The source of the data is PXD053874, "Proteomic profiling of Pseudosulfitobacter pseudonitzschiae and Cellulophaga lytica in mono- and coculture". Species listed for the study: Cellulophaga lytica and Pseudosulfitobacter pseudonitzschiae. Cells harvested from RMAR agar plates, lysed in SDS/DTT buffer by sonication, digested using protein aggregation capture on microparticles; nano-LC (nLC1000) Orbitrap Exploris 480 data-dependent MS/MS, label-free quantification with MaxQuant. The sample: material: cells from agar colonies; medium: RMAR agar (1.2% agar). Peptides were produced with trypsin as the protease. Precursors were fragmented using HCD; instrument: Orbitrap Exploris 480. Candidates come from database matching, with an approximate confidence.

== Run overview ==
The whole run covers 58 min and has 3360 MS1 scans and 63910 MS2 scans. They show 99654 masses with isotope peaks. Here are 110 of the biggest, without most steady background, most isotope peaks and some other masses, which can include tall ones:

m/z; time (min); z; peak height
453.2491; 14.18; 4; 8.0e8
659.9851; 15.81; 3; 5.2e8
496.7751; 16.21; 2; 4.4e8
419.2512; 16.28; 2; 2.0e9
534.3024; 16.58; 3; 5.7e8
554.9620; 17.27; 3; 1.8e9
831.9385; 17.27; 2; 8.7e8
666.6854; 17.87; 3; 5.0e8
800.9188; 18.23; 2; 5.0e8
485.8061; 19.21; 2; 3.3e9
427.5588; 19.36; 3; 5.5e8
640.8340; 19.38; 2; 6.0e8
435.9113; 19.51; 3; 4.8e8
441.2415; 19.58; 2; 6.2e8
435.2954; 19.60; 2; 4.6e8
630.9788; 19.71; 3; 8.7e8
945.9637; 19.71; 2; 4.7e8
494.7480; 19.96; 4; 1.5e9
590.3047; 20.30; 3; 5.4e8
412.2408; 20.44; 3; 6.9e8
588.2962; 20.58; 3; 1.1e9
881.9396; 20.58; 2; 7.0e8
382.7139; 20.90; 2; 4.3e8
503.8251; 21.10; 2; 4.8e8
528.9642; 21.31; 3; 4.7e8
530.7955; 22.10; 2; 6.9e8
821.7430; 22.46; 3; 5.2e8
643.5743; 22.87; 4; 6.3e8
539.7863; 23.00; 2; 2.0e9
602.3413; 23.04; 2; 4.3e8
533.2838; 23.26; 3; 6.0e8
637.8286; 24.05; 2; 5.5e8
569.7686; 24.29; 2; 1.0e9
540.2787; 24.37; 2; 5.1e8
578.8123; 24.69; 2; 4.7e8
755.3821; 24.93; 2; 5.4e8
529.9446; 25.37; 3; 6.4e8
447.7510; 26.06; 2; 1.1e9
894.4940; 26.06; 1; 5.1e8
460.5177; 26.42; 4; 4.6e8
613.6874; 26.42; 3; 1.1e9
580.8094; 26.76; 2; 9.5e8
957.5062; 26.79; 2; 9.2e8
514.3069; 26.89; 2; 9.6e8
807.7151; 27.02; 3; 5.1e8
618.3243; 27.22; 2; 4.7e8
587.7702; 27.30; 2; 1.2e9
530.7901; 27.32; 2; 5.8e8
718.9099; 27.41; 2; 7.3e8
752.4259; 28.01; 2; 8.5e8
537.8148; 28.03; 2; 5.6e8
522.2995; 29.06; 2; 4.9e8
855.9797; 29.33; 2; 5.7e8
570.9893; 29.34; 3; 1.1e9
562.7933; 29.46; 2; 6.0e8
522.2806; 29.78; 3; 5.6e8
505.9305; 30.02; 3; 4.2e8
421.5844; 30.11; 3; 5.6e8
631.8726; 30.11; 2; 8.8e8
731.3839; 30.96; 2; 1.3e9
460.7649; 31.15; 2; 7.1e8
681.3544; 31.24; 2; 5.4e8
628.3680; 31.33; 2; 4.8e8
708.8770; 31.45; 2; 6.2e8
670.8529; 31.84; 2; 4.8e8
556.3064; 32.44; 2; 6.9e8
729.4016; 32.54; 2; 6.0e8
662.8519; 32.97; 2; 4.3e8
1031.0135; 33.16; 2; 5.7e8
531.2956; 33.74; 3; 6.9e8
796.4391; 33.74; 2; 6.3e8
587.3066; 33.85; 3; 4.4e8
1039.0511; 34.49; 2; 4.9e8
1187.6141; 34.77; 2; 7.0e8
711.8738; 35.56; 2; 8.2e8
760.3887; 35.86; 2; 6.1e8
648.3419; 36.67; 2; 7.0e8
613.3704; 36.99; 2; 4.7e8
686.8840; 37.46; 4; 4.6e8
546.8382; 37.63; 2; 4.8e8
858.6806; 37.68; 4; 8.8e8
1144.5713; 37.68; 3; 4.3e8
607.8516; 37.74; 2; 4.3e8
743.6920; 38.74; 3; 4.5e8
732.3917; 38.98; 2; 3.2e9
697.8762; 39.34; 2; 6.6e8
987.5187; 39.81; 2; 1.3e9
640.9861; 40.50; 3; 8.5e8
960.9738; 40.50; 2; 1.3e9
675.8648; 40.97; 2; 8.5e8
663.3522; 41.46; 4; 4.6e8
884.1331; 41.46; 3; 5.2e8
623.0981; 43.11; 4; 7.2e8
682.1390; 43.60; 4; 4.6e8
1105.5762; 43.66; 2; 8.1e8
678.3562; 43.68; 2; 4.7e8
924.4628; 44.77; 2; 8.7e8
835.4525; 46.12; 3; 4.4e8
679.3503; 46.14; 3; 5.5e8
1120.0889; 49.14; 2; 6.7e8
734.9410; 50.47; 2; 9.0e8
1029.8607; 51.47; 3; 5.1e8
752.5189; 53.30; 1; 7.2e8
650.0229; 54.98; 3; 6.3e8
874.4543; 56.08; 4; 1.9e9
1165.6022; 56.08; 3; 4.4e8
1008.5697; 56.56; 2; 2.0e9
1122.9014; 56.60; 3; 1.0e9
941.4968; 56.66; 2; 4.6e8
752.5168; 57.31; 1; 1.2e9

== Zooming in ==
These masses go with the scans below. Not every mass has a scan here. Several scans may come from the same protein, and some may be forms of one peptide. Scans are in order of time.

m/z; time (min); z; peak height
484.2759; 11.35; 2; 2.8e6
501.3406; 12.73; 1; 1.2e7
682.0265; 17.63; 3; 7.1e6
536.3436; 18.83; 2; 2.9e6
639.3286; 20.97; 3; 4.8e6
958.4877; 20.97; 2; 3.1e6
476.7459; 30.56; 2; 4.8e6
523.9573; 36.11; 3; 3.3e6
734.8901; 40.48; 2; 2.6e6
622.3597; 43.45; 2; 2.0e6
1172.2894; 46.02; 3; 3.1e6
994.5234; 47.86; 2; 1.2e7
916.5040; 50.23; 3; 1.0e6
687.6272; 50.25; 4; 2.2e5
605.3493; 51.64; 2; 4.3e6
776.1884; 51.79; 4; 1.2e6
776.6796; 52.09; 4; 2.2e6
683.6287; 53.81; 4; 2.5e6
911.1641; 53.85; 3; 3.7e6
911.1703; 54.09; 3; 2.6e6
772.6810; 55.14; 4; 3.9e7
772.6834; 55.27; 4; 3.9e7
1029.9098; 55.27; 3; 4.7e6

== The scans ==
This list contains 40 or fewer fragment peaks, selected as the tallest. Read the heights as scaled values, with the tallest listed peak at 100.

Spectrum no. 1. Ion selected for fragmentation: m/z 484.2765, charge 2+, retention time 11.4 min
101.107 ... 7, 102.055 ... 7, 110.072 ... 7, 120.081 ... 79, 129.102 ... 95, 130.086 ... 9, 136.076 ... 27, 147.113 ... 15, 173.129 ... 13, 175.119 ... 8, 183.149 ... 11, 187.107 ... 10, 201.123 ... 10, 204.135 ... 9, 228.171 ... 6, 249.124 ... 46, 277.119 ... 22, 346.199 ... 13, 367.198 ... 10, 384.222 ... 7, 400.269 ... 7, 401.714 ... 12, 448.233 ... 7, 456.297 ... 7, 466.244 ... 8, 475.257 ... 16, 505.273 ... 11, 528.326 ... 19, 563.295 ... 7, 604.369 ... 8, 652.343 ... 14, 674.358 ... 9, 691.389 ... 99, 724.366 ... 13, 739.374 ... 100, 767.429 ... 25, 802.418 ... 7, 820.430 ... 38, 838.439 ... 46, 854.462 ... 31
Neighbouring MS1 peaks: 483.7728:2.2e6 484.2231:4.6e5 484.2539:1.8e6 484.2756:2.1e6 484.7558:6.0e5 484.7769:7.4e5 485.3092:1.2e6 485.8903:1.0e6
Candidate peptides:
  LSYETVKK (80%)
  KVSFGTATR with an M+1 precursor (5%)
  other (15%)
Fragment matches, assuming the first: imm. K 101.107 | imm. E 102.055 | y1-H2O+ 129.102 | y1-NH3+ 130.086 | imm. Y 136.076 | y1+ 147.113 | a2+ 173.129 | b2+ 201.123 | y6++ 384.222 | y5+ 604.369 | y6+ 767.429 | y7+ 854.462
Further peaks fit a co-eluting peptide: FEYQRPK (2+), giving b2+ 277.119 | y3+ 400.269 | y4+ 528.326 | y5+ 691.389 | y6+ 820.430

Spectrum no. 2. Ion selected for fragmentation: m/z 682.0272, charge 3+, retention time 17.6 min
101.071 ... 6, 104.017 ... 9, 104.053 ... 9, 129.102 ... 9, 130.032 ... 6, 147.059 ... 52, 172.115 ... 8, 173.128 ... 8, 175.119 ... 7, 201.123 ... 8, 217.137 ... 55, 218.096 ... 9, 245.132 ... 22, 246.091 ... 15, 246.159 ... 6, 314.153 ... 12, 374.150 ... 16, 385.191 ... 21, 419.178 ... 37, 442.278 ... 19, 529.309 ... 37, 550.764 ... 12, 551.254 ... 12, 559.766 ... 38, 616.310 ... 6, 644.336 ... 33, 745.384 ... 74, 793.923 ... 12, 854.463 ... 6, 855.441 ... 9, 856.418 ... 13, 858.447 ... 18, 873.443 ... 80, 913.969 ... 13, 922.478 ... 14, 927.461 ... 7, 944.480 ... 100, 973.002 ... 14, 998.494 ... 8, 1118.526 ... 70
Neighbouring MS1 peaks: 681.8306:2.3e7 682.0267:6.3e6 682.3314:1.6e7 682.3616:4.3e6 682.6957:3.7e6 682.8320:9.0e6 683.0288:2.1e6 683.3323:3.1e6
Candidate peptides:
  VTQEYAEQKLSYETVKK (90%)
Fragment matches: imm. Q 101.071 | y1-H2O+ 129.102 | a2+ 173.128 | b2+ 201.123 | y13++ 793.923 | y7+ 854.463 | y14++ 858.447 | y15-NH3++ 913.969 | y15++ 922.478 | y16++ 973.002

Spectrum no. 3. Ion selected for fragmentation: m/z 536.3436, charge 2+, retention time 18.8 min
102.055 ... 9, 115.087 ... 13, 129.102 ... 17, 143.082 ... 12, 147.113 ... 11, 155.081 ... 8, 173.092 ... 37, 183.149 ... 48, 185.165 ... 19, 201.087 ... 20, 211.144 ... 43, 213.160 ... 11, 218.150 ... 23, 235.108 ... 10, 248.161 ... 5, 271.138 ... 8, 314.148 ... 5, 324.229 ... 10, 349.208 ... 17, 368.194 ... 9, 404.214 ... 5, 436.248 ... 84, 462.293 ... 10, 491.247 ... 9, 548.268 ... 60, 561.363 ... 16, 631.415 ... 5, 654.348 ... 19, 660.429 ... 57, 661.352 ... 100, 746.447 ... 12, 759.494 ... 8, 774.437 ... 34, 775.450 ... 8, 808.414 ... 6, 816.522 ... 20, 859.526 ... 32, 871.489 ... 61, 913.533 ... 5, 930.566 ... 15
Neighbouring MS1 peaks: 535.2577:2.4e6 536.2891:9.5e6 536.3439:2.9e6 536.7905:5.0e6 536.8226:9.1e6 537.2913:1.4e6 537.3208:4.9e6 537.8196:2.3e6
Candidate peptides:
  VILDSGIVKK (90%)
Fragment matches: y1-H2O+ 129.102 | y1+ 147.113 | a2+ 185.165 | b2+ 213.160 | y6+ 631.415 | y7+ 746.447 | y8+ 859.526
Further peaks fit a co-eluting peptide: AANGVVVITTK (2+), giving b2+ 143.082 | y2+ 248.161 | b4+ 314.148 | y3+ 349.208 | y4+ 462.293 | y5+ 561.363 | y6+ 660.429 | y7+ 759.494 | y8+ 816.522 | y9+ 930.566

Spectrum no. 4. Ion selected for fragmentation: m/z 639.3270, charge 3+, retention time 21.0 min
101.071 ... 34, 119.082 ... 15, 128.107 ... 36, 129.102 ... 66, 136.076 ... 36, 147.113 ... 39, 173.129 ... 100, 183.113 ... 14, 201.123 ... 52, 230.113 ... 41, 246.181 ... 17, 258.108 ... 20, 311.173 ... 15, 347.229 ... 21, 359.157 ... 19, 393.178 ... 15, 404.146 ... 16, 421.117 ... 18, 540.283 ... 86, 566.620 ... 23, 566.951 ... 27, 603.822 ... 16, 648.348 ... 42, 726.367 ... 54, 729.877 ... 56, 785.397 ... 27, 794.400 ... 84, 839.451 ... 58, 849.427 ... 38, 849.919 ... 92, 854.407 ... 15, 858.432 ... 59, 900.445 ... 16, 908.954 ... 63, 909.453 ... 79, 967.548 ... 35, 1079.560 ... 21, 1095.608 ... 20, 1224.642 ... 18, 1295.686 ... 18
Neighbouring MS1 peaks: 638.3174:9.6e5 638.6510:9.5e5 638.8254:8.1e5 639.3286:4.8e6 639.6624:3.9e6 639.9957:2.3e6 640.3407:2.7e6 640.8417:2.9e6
Against scan 2, the neutral mass is about 128.10 Da lighter. Recurring here: scan 2's b2+. Shifted by that mass, divided by the ion's charge: scan 2's y7+ to 726.367 (y6+ here), y13++ to 729.877 (y12++ here), y14++ to 794.400 (y13++ here), y15++ to 858.432 (y14++ here), y16++ to 908.954 (y15++ here).
Candidate peptides:
  VTQEYAEQKLSYETVK (99%)
Fragment matches: imm. Q 101.071 | y1-H2O+ 129.102 | imm. Y 136.076 | y1+ 147.113 | a2+ 173.129 | b2-H2O+ 183.113 | b2+ 201.123 | internal TQ 230.113 | y2+ 246.181 | internal QE 258.108 | b3-H2O+ 311.173 | y3+ 347.229 | internal TQE 359.157 | y10-H2O++ 603.822 | y11++ 648.348 | y6+ 726.367 | y12++ 729.877 | y13-H2O++ 785.397 | y13++ 794.400 | y7+ 839.451 | y14-H2O++ 849.427 | y14-NH3++ 849.919 | y14++ 858.432 | y15-NH3++ 900.445 | y15++ 908.954 | y15++ isotope 909.453 | y8+ 967.548 | y9+ 1095.608 | y10+ 1224.642 | y11+ 1295.686

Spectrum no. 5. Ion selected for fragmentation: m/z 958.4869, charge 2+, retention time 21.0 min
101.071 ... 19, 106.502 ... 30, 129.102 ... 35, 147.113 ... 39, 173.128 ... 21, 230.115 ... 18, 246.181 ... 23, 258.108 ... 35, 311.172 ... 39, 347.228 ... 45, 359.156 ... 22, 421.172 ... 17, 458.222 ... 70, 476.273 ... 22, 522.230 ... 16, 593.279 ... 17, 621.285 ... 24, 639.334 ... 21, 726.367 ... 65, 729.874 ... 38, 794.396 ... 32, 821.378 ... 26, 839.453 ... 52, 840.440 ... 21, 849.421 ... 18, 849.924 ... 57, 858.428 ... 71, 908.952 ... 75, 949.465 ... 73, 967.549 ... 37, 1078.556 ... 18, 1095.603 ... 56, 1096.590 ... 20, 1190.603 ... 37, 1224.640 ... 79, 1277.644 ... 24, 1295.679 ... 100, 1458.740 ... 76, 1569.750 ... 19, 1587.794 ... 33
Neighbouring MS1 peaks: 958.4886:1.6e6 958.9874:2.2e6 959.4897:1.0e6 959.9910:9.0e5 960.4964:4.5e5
Same neutral mass as scan 4, in a different charge state and at about the same time. Recurring here: scan 4's y8+, y9+, y10+, y11+, y12++, y13++, y14++ and y15++.
Candidate peptides:
  VTQEYAEQKLSYETVK (99%)
Fragment matches: imm. Q 101.071 | y1-H2O+ 129.102 | y1+ 147.113 | a2+ 173.128 | internal TQ 230.115 | y2+ 246.181 | internal QE 258.108 | b3-H2O+ 311.172 | y3+ 347.228 | internal TQE 359.156 | internal QEY 421.172 | b4+ 458.222 | y4+ 476.273 | b5+ 621.285 | y5+ 639.334 | y6+ 726.367 | y12++ 729.874 | y13++ 794.396 | b7+ 821.378 | y7+ 839.453 | y14-H2O++ 849.421 | y14-NH3++ 849.924 | y14++ 858.428 | y15++ 908.952 | precursor-H2O++ 949.465 | y8+ 967.549 | y9+ 1095.603 | b10+ 1190.603 | y10+ 1224.640 | b11+ 1277.644 | y11+ 1295.679 | y12+ 1458.740 | b13+ 1569.750 | y13+ 1587.794

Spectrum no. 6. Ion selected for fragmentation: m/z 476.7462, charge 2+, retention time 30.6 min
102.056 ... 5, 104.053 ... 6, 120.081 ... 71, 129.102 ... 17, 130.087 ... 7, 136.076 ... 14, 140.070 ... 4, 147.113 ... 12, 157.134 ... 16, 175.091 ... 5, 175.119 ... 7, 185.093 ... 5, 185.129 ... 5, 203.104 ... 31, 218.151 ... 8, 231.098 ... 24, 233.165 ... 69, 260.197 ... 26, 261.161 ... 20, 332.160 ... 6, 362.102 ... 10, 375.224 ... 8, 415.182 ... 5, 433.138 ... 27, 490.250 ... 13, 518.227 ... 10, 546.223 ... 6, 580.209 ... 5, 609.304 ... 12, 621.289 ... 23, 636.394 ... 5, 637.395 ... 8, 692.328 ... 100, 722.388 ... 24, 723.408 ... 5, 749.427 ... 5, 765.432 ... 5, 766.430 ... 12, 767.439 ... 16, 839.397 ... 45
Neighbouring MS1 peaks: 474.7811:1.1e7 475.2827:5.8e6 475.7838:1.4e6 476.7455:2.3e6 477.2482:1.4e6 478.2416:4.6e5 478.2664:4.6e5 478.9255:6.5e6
Candidate peptides:
  LFAMDDIK (99%)
Fragment matches: imm. M 104.053 | imm. F 120.081 | y1-H2O+ 129.102 | y1-NH3+ 130.087 | y1+ 147.113 | a2+ 233.165 | y2+ 260.197 | b2+ 261.161 | internal MDD 362.102 | y3+ 375.224 | internal AMDD 433.138 | y4+ 490.250 | y5+ 621.289 | y6+ 692.328 | y7+ 839.397

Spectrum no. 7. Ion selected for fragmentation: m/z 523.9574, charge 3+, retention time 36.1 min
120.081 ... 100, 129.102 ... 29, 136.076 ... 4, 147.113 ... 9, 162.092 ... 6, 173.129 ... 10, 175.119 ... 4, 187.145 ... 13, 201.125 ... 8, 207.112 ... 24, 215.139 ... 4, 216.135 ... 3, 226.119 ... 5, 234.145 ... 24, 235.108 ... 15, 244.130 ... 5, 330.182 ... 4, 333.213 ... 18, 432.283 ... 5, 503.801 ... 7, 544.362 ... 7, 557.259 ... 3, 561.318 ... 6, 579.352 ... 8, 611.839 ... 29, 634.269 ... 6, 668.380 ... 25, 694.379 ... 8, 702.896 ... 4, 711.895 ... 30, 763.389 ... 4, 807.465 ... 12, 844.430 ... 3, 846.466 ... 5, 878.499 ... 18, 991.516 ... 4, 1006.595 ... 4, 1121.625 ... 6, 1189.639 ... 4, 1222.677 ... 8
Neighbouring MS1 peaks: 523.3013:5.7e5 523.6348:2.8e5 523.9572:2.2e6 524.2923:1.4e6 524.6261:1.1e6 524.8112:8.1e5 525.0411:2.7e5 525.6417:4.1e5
Candidate peptides:
  FSITDKALDFVVSK (99%)
Fragment matches: imm. F 120.081 | y1-H2O+ 129.102 | y1+ 147.113 | internal SI-CO 173.129 | internal IT-CO 187.145 | internal SI 201.125 | a2+ 207.112 | internal IT 215.139 | y2-H2O+ 216.135 | y2+ 234.145 | b2+ 235.108 | internal DK 244.130 | b3-H2O+ 330.182 | y3+ 333.213 | y4+ 432.283 | y9++ 503.801 | y10++ 561.318 | y5+ 579.352 | y11++ 611.839 | y12++ 668.380 | y6+ 694.379 | y13-H2O++ 702.896 | y13++ 711.895 | y7+ 807.465 | y8+ 878.499 | b9+ 991.516 | y9+ 1006.595 | y10+ 1121.625 | y11+ 1222.677

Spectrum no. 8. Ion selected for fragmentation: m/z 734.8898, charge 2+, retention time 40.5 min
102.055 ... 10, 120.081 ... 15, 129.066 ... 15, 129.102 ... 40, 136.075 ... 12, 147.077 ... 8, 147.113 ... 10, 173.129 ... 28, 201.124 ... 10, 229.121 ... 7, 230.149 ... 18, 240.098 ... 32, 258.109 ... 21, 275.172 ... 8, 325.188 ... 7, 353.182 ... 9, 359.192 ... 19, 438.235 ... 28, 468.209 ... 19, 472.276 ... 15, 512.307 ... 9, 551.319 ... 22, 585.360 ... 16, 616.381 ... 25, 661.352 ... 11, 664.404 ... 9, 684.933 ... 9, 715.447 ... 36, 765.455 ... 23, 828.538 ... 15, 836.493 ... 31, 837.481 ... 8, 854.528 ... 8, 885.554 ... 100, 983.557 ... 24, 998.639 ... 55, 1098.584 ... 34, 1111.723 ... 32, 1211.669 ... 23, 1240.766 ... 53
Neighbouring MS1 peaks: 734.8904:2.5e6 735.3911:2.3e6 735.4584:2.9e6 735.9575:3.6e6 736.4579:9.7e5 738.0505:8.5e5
Candidate peptides:
  EQLDFATILYQK (99%)
Fragment matches: a1+ 102.055 | imm. F 120.081 | y1-H2O+ 129.102 | imm. Y 136.075 | y1+ 147.113 | b2-H2O+ 240.098 | b2+ 258.109 | y2+ 275.172 | b3-H2O+ 353.182 | y3+ 438.235 | b4-H2O+ 468.209 | y4+ 551.319 | y5+ 664.404 | y6+ 765.455 | y7+ 836.493 | y8+ 983.557 | y9+ 1098.584 | y10+ 1211.669
Further peaks fit a co-eluting peptide: TKELLGLVASAVLR (2+), giving b2+ 230.149 | b3+ 359.192 | b4+ 472.276 | b5+ 585.360 | y6+ 616.381 | y7+ 715.447 | y9+ 885.554 | y10+ 998.639 | y11+ 1111.723 | y12+ 1240.766

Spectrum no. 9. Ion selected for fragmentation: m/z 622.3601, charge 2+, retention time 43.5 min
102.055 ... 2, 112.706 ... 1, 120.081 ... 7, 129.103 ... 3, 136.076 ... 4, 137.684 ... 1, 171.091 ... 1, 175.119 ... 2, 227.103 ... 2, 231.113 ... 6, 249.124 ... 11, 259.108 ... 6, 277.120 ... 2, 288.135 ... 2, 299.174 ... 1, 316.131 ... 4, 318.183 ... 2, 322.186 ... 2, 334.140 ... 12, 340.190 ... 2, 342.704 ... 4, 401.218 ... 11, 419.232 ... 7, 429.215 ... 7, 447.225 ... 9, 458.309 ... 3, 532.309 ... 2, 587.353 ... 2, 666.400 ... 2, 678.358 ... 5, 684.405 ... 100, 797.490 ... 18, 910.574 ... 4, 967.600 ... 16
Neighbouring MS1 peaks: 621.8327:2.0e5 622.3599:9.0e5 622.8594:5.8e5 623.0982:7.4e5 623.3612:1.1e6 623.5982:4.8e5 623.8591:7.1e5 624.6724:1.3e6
Candidate peptides:
  EFGLIPEIIGR (99%)
Fragment matches: a1+ 102.055 | imm. F 120.081 | y1+ 175.119 | internal PE 227.103 | a2+ 249.124 | b2-H2O+ 259.108 | b2+ 277.120 | b3-H2O+ 316.131 | internal FGL 318.183 | b3+ 334.140 | internal IPE 340.190 | y6++ 342.704 | a4+ 419.232 | b4-H2O+ 429.215 | b4+ 447.225 | y4+ 458.309 | y5+ 587.353 | y6-H2O+ 666.400 | y6+ 684.405 | y7+ 797.490 | y8+ 910.574 | y9+ 967.600

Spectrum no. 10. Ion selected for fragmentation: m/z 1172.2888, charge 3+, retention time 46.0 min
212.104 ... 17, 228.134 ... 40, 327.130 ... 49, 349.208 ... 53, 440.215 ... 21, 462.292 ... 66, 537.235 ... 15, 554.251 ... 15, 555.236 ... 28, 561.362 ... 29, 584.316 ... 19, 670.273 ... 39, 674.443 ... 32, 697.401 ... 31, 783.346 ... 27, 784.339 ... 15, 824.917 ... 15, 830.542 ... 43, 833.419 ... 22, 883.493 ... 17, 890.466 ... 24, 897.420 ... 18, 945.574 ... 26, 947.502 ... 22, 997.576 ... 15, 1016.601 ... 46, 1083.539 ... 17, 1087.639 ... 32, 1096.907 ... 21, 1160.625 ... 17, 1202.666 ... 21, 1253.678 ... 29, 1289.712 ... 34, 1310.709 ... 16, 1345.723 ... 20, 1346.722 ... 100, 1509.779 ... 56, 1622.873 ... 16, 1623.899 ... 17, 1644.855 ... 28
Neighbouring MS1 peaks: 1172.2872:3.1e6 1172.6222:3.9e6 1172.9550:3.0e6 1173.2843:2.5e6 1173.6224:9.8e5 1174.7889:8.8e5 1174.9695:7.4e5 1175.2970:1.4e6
Candidate peptides: no confident match

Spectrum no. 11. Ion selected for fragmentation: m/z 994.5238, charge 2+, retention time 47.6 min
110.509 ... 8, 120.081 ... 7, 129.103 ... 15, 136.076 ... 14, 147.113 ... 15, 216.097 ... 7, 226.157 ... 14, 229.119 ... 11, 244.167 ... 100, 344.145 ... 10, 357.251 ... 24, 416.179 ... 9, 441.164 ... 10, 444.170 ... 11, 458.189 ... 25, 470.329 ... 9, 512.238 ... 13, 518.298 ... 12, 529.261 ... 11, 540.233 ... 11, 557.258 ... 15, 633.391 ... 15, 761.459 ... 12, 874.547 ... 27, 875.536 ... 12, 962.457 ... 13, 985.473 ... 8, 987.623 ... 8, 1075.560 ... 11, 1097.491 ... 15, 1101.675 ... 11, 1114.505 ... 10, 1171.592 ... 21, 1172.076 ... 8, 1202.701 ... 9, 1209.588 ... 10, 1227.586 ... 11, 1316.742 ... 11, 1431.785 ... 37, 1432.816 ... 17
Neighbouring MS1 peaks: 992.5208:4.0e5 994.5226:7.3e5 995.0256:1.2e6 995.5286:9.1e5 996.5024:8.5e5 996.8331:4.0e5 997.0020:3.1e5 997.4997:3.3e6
Candidate peptides:
  LDDNVDNTNILQYIIPK (99%)
Fragment matches: y1-H2O+ 129.103 | imm. Y 136.076 | y1+ 147.113 | internal NT 216.097 | y2-H2O+ 226.157 | b2+ 229.119 | y2+ 244.167 | b3+ 344.145 | y3+ 357.251 | b4-NH3+ 441.164 | internal DDNV 444.170 | b4+ 458.189 | y4+ 470.329 | internal ILQY 518.298 | a5+ 529.261 | b5-NH3+ 540.233 | b5+ 557.258 | y5+ 633.391 | y6+ 761.459 | y7+ 874.547 | y8+ 987.623 | b10-NH3+ 1097.491 | y9+ 1101.675 | b10+ 1114.505 | y10+ 1202.701 | b11-H2O+ 1209.588 | b11+ 1227.586 | y11+ 1316.742 | y12+ 1431.785

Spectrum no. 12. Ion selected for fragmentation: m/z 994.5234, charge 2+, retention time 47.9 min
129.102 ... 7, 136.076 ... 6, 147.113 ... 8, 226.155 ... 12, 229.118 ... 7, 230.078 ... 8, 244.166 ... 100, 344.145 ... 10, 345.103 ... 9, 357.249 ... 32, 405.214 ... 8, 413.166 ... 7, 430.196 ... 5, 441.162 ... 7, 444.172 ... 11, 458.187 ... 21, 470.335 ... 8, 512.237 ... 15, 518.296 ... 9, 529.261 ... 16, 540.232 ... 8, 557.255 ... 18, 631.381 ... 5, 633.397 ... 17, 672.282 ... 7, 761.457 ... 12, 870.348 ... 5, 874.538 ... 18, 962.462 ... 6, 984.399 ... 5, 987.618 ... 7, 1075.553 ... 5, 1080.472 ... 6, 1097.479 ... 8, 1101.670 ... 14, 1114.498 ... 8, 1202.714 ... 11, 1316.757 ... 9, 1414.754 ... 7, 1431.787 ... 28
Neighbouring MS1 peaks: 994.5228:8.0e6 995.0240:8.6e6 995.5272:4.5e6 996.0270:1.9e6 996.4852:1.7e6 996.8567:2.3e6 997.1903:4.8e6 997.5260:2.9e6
Same precursor as scan 11 and at about the same time. Recurring here: that scan's y5+, y6+, y7+, y8+, y9+, y10+, y11+ and y12+.
Candidate peptides:
  LDDNVDNTNILQYIIPK (99%)
Fragment matches: y1-H2O+ 129.102 | imm. Y 136.076 | y1+ 147.113 | y2-H2O+ 226.155 | b2+ 229.118 | internal DN 230.078 | y2+ 244.166 | b3+ 344.145 | internal DDN 345.103 | y3+ 357.249 | internal LQY 405.214 | a4+ 430.196 | b4-NH3+ 441.162 | internal DDNV 444.172 | b4+ 458.187 | y4+ 470.335 | internal ILQY 518.296 | a5+ 529.261 | b5-NH3+ 540.232 | b5+ 557.255 | y5+ 633.397 | b6+ 672.282 | y6+ 761.457 | b8-NH3+ 870.348 | y7+ 874.538 | y8+ 987.618 | b10-NH3+ 1097.479 | y9+ 1101.670 | b10+ 1114.498 | y10+ 1202.714 | y11+ 1316.757 | y12-NH3+ 1414.754 | y12+ 1431.787

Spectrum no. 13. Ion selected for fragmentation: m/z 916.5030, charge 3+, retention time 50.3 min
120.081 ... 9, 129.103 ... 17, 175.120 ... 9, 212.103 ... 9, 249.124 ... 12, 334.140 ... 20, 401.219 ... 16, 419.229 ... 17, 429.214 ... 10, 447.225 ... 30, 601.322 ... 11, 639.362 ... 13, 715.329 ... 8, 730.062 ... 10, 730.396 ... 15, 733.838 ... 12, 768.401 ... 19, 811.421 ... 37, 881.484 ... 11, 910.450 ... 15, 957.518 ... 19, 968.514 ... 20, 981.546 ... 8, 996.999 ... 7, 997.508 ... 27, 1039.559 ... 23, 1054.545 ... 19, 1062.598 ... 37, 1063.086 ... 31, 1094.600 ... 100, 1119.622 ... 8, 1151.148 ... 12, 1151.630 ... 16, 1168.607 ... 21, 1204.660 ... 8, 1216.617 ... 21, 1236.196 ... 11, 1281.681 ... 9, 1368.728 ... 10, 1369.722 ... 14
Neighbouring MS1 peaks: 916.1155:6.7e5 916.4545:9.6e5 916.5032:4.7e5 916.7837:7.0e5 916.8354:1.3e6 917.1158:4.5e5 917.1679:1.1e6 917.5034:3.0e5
Relative to scan 9, the neutral mass is about 1503.78 Da heavier. Shared peaks include scan 9's b3+ and b4+. Shifted by that mass, divided by the ion's charge: that scan's y6++ to 1094.600 (y19++ here).
Candidate peptides:
  EFGLIPEIIGRLPVLTHM(ox)NPLDEK (90%)
Fragment matches: imm. F 120.081 | y1-H2O+ 129.103 | a2+ 249.124 | b3+ 334.140 | a4+ 419.229 | b4-H2O+ 429.214 | b4+ 447.225 | y5+ 601.322 | b7-H2O+ 768.401 | b8-H2O+ 881.484 | y17++ 981.546 | y19-CH4SO++ 1062.598 | y19++ 1094.600 | y20++ 1151.148 | y22++ 1236.196

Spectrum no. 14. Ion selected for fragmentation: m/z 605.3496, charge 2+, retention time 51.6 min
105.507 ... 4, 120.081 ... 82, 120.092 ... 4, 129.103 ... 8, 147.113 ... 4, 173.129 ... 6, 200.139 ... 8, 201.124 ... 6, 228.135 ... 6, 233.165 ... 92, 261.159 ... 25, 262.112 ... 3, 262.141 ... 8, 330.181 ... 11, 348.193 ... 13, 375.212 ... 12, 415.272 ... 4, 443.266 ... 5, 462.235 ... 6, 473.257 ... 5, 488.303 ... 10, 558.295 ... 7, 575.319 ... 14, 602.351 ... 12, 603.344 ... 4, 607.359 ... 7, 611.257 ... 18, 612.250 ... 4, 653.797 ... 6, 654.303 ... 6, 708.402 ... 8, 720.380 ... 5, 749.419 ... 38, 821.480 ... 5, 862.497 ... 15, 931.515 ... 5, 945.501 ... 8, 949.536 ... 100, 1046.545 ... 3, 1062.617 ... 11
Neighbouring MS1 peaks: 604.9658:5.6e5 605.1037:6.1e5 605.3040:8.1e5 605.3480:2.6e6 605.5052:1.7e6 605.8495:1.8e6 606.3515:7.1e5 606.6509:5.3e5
Candidate peptides:
  FLSLFNLLDK (99%)
Fragment matches: imm. F 120.081 | y1-H2O+ 129.103 | y1+ 147.113 | internal LS-CO 173.129 | internal NL-CO 200.139 | internal LS 201.124 | internal NL 228.135 | a2+ 233.165 | b2+ 261.159 | y2+ 262.141 | b3-H2O+ 330.181 | b3+ 348.193 | y6++ 375.212 | b4-H2O+ 443.266 | internal SLFN 462.235 | y4+ 488.303 | y5+ 602.351 | y6+ 749.419 | y7+ 862.497 | b8-NH3+ 931.515 | y8+ 949.536 | b9-NH3+ 1046.545 | y9+ 1062.617

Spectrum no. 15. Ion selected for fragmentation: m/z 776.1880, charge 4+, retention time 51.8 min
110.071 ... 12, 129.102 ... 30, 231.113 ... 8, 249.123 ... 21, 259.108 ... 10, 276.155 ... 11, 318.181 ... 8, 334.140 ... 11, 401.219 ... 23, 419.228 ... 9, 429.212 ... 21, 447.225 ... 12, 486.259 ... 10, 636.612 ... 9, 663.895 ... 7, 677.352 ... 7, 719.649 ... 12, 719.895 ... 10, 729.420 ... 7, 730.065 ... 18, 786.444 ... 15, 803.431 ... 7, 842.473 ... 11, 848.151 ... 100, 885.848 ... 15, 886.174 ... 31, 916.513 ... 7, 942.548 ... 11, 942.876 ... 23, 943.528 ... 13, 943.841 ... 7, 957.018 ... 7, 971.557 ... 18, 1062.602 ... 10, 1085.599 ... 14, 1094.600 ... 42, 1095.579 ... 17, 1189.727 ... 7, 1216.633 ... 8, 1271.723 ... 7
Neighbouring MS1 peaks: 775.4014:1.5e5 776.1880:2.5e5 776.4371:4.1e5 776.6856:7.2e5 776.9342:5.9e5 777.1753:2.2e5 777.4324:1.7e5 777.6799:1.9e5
Against scan 9, this peptide measures about 1858.02 Da heavier. Recurring here: that scan's b3+ and b4+. Moved by the same mass, divided by the ion's charge: that scan's y6++ to 1271.723 (y22++ here).
Candidate peptides:
  EFGLIPEIIGRLPVLTHMNPLDEKTLR (90%)
Fragment matches: imm. H 110.071 | a2+ 249.123 | b2-H2O+ 259.108 | internal FGL 318.181 | b3+ 334.140 | a4+ 419.228 | b4-H2O+ 429.212 | b4+ 447.225 | internal LDEK 486.259 | y11++ 677.352 | y22+++ 848.151 | y23+++ 885.848 | y25+++ 942.548 | y25+++ isotope 942.876 | y8+ 971.557 | y9+ 1085.599 | y10+ 1216.633 | y22++ 1271.723

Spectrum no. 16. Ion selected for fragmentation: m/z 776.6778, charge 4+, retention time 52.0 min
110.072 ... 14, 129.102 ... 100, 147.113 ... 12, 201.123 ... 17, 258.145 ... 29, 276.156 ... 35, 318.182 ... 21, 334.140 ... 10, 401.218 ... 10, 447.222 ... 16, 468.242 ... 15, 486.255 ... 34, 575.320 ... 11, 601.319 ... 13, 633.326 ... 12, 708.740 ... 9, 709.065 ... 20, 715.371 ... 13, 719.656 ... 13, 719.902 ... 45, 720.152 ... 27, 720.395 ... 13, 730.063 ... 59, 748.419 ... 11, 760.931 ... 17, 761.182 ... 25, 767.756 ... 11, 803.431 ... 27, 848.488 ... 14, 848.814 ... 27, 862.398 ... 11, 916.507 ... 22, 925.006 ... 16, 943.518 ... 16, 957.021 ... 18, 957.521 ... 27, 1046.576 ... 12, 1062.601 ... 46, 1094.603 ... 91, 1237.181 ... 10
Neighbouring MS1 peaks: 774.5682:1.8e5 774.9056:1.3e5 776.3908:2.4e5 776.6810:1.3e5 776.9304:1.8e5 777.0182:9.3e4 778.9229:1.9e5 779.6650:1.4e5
Relative to scan 13, the neutral mass is about 356.19 Da heavier. Shared peaks include scan 13's y5+ and y19++. Moved by the same mass: that scan's b4+ to 803.431 (b7+ here).
Candidate peptides:
  DLKEFGLIPEIIGRLPVLTHM(ox)NPLDEK (90%)
Fragment matches: imm. H 110.072 | y1-H2O+ 129.102 | y1+ 147.113 | a2+ 201.123 | y2-H2O+ 258.145 | y2+ 276.156 | internal FGL 318.182 | internal EFG 334.140 | internal EFGL 447.222 | b4-H2O+ 468.242 | b4+ 486.255 | y5+ 601.319 | b5+ 633.326 | y6+ 715.371 | y19+++ 730.063 | y20+++ 767.756 | b7+ 803.431 | y7+ 862.398 | b8+ 916.507 | y16++ 925.006 | b25+++ 943.518 | y19-CH4SO++ 1062.601 | y19++ 1094.603

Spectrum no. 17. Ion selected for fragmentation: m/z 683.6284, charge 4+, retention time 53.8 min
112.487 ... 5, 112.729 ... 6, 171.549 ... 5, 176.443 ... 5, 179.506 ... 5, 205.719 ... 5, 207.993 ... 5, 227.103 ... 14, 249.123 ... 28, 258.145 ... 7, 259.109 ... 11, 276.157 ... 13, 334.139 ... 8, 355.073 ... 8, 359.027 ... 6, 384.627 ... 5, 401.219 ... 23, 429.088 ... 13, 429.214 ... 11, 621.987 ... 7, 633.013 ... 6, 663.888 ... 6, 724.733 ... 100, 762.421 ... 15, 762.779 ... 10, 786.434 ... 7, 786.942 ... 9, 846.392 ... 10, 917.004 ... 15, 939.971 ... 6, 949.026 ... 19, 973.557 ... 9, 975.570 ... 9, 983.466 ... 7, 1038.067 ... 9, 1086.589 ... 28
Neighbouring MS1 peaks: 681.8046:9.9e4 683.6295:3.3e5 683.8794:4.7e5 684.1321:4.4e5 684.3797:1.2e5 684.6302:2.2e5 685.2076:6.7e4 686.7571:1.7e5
Against scan 13, this peptide measures about 16.00 Da lighter. The peaks in common include scan 13's b3+. Moved by the same mass, divided by the ion's charge: that scan's y17++ to 973.557, y19++ to 1086.589.
Candidate peptides:
  EFGLIPEIIGRLPVLTHMNPLDEK (90%)
Fragment matches: internal PE 227.103 | a2+ 249.123 | y2-H2O+ 258.145 | b2-H2O+ 259.109 | y2+ 276.157 | b3+ 334.139 | b4-H2O+ 429.214 | y19+++ 724.733 | y20+++ 762.421 | y7+ 846.392 | y16++ 917.004 | y17++ 973.557 | y8+ 983.466 | y18++ 1038.067 | y19++ 1086.589

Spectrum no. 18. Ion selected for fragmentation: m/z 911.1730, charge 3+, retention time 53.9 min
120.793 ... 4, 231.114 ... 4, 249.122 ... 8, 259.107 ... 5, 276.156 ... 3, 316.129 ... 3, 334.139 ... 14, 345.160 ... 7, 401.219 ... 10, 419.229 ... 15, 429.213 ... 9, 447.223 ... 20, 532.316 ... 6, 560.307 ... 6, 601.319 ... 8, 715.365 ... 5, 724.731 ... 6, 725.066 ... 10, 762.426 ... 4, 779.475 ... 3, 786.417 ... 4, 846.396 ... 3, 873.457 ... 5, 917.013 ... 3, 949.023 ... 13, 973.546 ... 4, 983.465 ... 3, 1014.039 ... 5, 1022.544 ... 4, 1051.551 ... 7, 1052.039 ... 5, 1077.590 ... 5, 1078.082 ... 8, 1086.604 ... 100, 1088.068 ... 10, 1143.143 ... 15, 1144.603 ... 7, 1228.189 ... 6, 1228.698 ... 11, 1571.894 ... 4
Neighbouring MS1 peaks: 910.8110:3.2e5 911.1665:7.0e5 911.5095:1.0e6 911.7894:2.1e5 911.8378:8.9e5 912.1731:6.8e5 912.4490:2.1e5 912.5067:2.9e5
Same neutral mass as scan 17, at another charge and at about the same time. Shared peaks include that scan's b3+, y2+, y7+, y8+, y16++, y17++ and y19++.
Candidate peptides:
  EFGLIPEIIGRLPVLTHMNPLDEK (90%)
Fragment matches: a2+ 249.122 | b2-H2O+ 259.107 | y2+ 276.156 | b3-H2O+ 316.129 | b3+ 334.139 | a4+ 419.229 | b4-H2O+ 429.213 | b4+ 447.223 | a5+ 532.316 | b5+ 560.307 | y5+ 601.319 | y6+ 715.365 | b7+ 786.417 | y7+ 846.396 | y16++ 917.013 | y17++ 973.546 | y8+ 983.465 | y19-H2O++ 1077.590 | y19-NH3++ 1078.082 | y19++ 1086.604 | y20++ 1143.143 | y22++ 1228.189 | y22++ isotope 1228.698

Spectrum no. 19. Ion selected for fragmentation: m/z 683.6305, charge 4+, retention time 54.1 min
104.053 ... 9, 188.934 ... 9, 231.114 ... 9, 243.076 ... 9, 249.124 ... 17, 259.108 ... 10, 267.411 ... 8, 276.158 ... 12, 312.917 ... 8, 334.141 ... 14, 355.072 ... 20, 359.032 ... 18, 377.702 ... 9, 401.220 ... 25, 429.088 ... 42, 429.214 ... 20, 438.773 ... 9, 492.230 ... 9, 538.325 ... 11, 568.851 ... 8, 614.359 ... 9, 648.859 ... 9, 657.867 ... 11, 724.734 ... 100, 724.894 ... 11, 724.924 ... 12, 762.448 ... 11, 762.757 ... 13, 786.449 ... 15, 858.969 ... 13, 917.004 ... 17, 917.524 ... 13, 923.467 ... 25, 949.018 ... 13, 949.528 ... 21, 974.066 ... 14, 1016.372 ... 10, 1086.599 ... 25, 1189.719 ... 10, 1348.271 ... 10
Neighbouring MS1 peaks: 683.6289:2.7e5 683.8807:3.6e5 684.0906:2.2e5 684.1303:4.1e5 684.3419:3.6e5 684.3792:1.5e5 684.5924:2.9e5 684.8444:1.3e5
The same neutral mass as scan 18, at another charge and at about the same time. Recurring here: that scan's b3+, y2+, y16++ and y19++.
Candidate peptides:
  EFGLIPEIIGRLPVLTHMNPLDEK (60%)
  other (40%)
Fragment matches: imm. M 104.053 | a2+ 249.124 | b2-H2O+ 259.108 | y2+ 276.158 | b3+ 334.141 | b4-H2O+ 429.214 | y8++ 492.230 | y19+++ 724.734 | y16++ 917.004 | y19++ 1086.599

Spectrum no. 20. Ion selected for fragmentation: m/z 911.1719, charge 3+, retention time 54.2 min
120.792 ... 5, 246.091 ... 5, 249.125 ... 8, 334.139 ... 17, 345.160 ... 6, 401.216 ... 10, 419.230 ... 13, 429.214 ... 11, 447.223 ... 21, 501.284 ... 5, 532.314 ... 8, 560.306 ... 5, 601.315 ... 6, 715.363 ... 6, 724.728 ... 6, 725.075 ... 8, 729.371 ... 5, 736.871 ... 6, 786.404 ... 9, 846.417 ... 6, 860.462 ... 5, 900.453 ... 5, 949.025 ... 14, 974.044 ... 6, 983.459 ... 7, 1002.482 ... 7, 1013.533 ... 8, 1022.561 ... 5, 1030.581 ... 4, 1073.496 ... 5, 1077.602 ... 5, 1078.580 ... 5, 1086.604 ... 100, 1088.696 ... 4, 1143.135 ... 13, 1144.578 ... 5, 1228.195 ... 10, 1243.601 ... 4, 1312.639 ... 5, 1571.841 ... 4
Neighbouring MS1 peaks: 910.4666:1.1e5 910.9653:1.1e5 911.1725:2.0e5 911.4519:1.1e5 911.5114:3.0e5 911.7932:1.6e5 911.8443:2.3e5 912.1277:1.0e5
The same precursor as scan 18 and at about the same time. The peaks in common include scan 18's b5+, b7+, y5+, y6+, y8+, y19++, y20++ and y22++.
Candidate peptides:
  EFGLIPEIIGRLPVLTHMNPLDEK (90%)
Fragment matches: internal MN 246.091 | a2+ 249.125 | b3+ 334.139 | a4+ 419.230 | b4-H2O+ 429.214 | b4+ 447.223 | a5+ 532.314 | b5+ 560.306 | y5+ 601.315 | y6+ 715.363 | b7+ 786.404 | y15++ 860.462 | y8+ 983.459 | y19-H2O++ 1077.602 | y19++ 1086.604 | y20++ 1143.135 | y22++ 1228.195

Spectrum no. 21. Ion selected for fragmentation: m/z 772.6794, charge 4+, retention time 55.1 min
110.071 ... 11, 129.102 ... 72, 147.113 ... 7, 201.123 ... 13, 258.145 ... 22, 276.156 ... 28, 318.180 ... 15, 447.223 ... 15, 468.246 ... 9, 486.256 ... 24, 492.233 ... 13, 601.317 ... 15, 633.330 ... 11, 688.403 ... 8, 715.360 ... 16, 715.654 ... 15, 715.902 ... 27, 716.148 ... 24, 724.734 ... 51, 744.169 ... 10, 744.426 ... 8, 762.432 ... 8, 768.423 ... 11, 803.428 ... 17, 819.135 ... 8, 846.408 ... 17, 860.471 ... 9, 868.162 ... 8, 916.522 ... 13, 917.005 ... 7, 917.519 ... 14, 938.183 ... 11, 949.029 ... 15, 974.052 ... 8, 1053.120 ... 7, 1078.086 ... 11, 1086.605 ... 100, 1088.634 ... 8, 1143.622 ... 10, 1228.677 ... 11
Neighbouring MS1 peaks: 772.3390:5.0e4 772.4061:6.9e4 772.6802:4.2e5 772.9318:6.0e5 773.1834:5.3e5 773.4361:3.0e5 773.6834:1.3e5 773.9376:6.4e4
Relative to scan 16, this peptide measures about 15.99 Da lighter. Recurring here: that scan's b4+, b5+, b7+, b8+, y1+, y2+, y5+ and y6+. Shifted by that mass, divided by the ion's charge: that scan's b25+++ to 938.183, y7+ to 846.408, y16++ to 917.005, y19++ to 1086.605, y19+++ to 724.734.
Candidate peptides:
  DLKEFGLIPEIIGRLPVLTHMNPLDEK (90%)
Fragment matches: imm. H 110.071 | y1-H2O+ 129.102 | y1+ 147.113 | a2+ 201.123 | y2-H2O+ 258.145 | y2+ 276.156 | internal FGL 318.180 | internal EFGL 447.223 | b4-H2O+ 468.246 | b4+ 486.256 | y8++ 492.233 | y5+ 601.317 | b5+ 633.330 | y6+ 715.360 | y25++++ 715.654 | y25++++ isotope 715.902 | y25++++ 2nd isotope 716.148 | y19+++ 724.734 | y20+++ 762.432 | precursor-NH3++++ 768.423 | b7+ 803.428 | y22+++ 819.135 | y7+ 846.408 | y15++ 860.471 | y23+++ 868.162 | b8+ 916.522 | y16++ 917.005 | b8+ isotope 917.519 | b25+++ 938.183 | b19++ 1053.120 | y19-NH3++ 1078.086 | y19++ 1086.605

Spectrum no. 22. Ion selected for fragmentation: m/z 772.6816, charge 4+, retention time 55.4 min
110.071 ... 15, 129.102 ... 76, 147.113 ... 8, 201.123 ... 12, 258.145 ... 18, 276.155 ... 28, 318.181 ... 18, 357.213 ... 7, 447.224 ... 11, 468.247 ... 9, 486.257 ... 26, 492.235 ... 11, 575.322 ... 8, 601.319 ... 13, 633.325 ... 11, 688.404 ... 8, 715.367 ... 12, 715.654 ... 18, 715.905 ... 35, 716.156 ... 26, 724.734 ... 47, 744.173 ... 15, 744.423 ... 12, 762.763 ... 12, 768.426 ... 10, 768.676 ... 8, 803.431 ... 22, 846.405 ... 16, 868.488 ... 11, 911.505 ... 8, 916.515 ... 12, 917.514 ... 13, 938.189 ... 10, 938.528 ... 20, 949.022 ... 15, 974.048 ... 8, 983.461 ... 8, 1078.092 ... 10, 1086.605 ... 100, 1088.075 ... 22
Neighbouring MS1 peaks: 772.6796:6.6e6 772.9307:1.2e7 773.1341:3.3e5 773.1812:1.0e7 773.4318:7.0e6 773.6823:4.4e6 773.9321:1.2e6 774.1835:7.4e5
The same precursor as scan 21 and at about the same time. Shared peaks include scan 21's y2+, y5+, y6+, y7+, y8++, y19++, y19+++ and y25++++.
Candidate peptides:
  DLKEFGLIPEIIGRLPVLTHMNPLDEK (90%)
Fragment matches: imm. H 110.071 | y1-H2O+ 129.102 | y1+ 147.113 | a2+ 201.123 | y2-H2O+ 258.145 | y2+ 276.155 | internal FGL 318.181 | b3+ 357.213 | internal EFGL 447.224 | b4-H2O+ 468.247 | b4+ 486.257 | y8++ 492.235 | y5+ 601.319 | b5+ 633.325 | y6+ 715.367 | y25++++ 715.654 | y25++++ isotope 715.905 | y25++++ 2nd isotope 716.156 | y19+++ 724.734 | precursor-NH3++++ 768.426 | precursor-NH3++++ isotope 768.676 | b7+ 803.431 | y7+ 846.405 | b8+ 916.515 | b8+ isotope 917.514 | b25+++ 938.189 | b25+++ isotope 938.528 | y8+ 983.461 | y19-NH3++ 1078.092 | y19++ 1086.605

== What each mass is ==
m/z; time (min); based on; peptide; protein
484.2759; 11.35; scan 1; LSYETVKK (uncertain); clpX, if the peptide is right
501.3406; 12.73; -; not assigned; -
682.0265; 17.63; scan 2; VTQEYAEQKLSYETVKK; clpX
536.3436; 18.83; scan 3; VILDSGIVKK; Uncharacterized protein (F0RAC7)
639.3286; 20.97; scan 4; VTQEYAEQKLSYETVK; clpX
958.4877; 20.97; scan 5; VTQEYAEQKLSYETVK; clpX
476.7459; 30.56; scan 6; LFAMDDIK; clpX
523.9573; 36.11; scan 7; FSITDKALDFVVSK; clpX
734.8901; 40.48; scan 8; EQLDFATILYQK; Uncharacterized protein (F0RAC7)
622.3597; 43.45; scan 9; EFGLIPEIIGR; clpX
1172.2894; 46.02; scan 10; not assigned; -
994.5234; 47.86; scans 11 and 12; LDDNVDNTNILQYIIPK; clpX
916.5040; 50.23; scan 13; EFGLIPEIIGRLPVLTHM(ox)NPLDEK; clpX
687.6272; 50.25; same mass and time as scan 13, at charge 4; EFGLIPEIIGRLPVLTHM(ox)NPLDEK; clpX
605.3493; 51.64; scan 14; FLSLFNLLDK; Uncharacterized protein (F0RAC7)
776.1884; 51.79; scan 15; EFGLIPEIIGRLPVLTHMNPLDEKTLR; clpX
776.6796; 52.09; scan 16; DLKEFGLIPEIIGRLPVLTHM(ox)NPLDEK; clpX
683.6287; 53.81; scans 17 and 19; EFGLIPEIIGRLPVLTHMNPLDEK; clpX
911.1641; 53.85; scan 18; EFGLIPEIIGRLPVLTHMNPLDEK; clpX
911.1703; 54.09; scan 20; EFGLIPEIIGRLPVLTHMNPLDEK; clpX
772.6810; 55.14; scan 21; DLKEFGLIPEIIGRLPVLTHMNPLDEK; clpX
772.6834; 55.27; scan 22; DLKEFGLIPEIIGRLPVLTHMNPLDEK; clpX
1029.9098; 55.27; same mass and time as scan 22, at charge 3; DLKEFGLIPEIIGRLPVLTHMNPLDEK; clpX

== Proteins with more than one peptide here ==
- Scans 2, 4, 5, 6, 7, 9, 11, 12, 13, 15, 16, 17, 18, 20, 21 and 22: 9 peptides of ATP-dependent Clp protease ATP-binding subunit ClpX (clpX, F0RD58). These scans cover residues 270-316, 333-354 and 390-406 of its 411 residues. Scans 1 and 19 may belong here too.
- Scans 3, 8 and 14: 3 peptides of Uncharacterized protein (Celly_2673, F0RAC7). These scans cover residues 39-48, 56-65 and 98-109 of its 514 residues.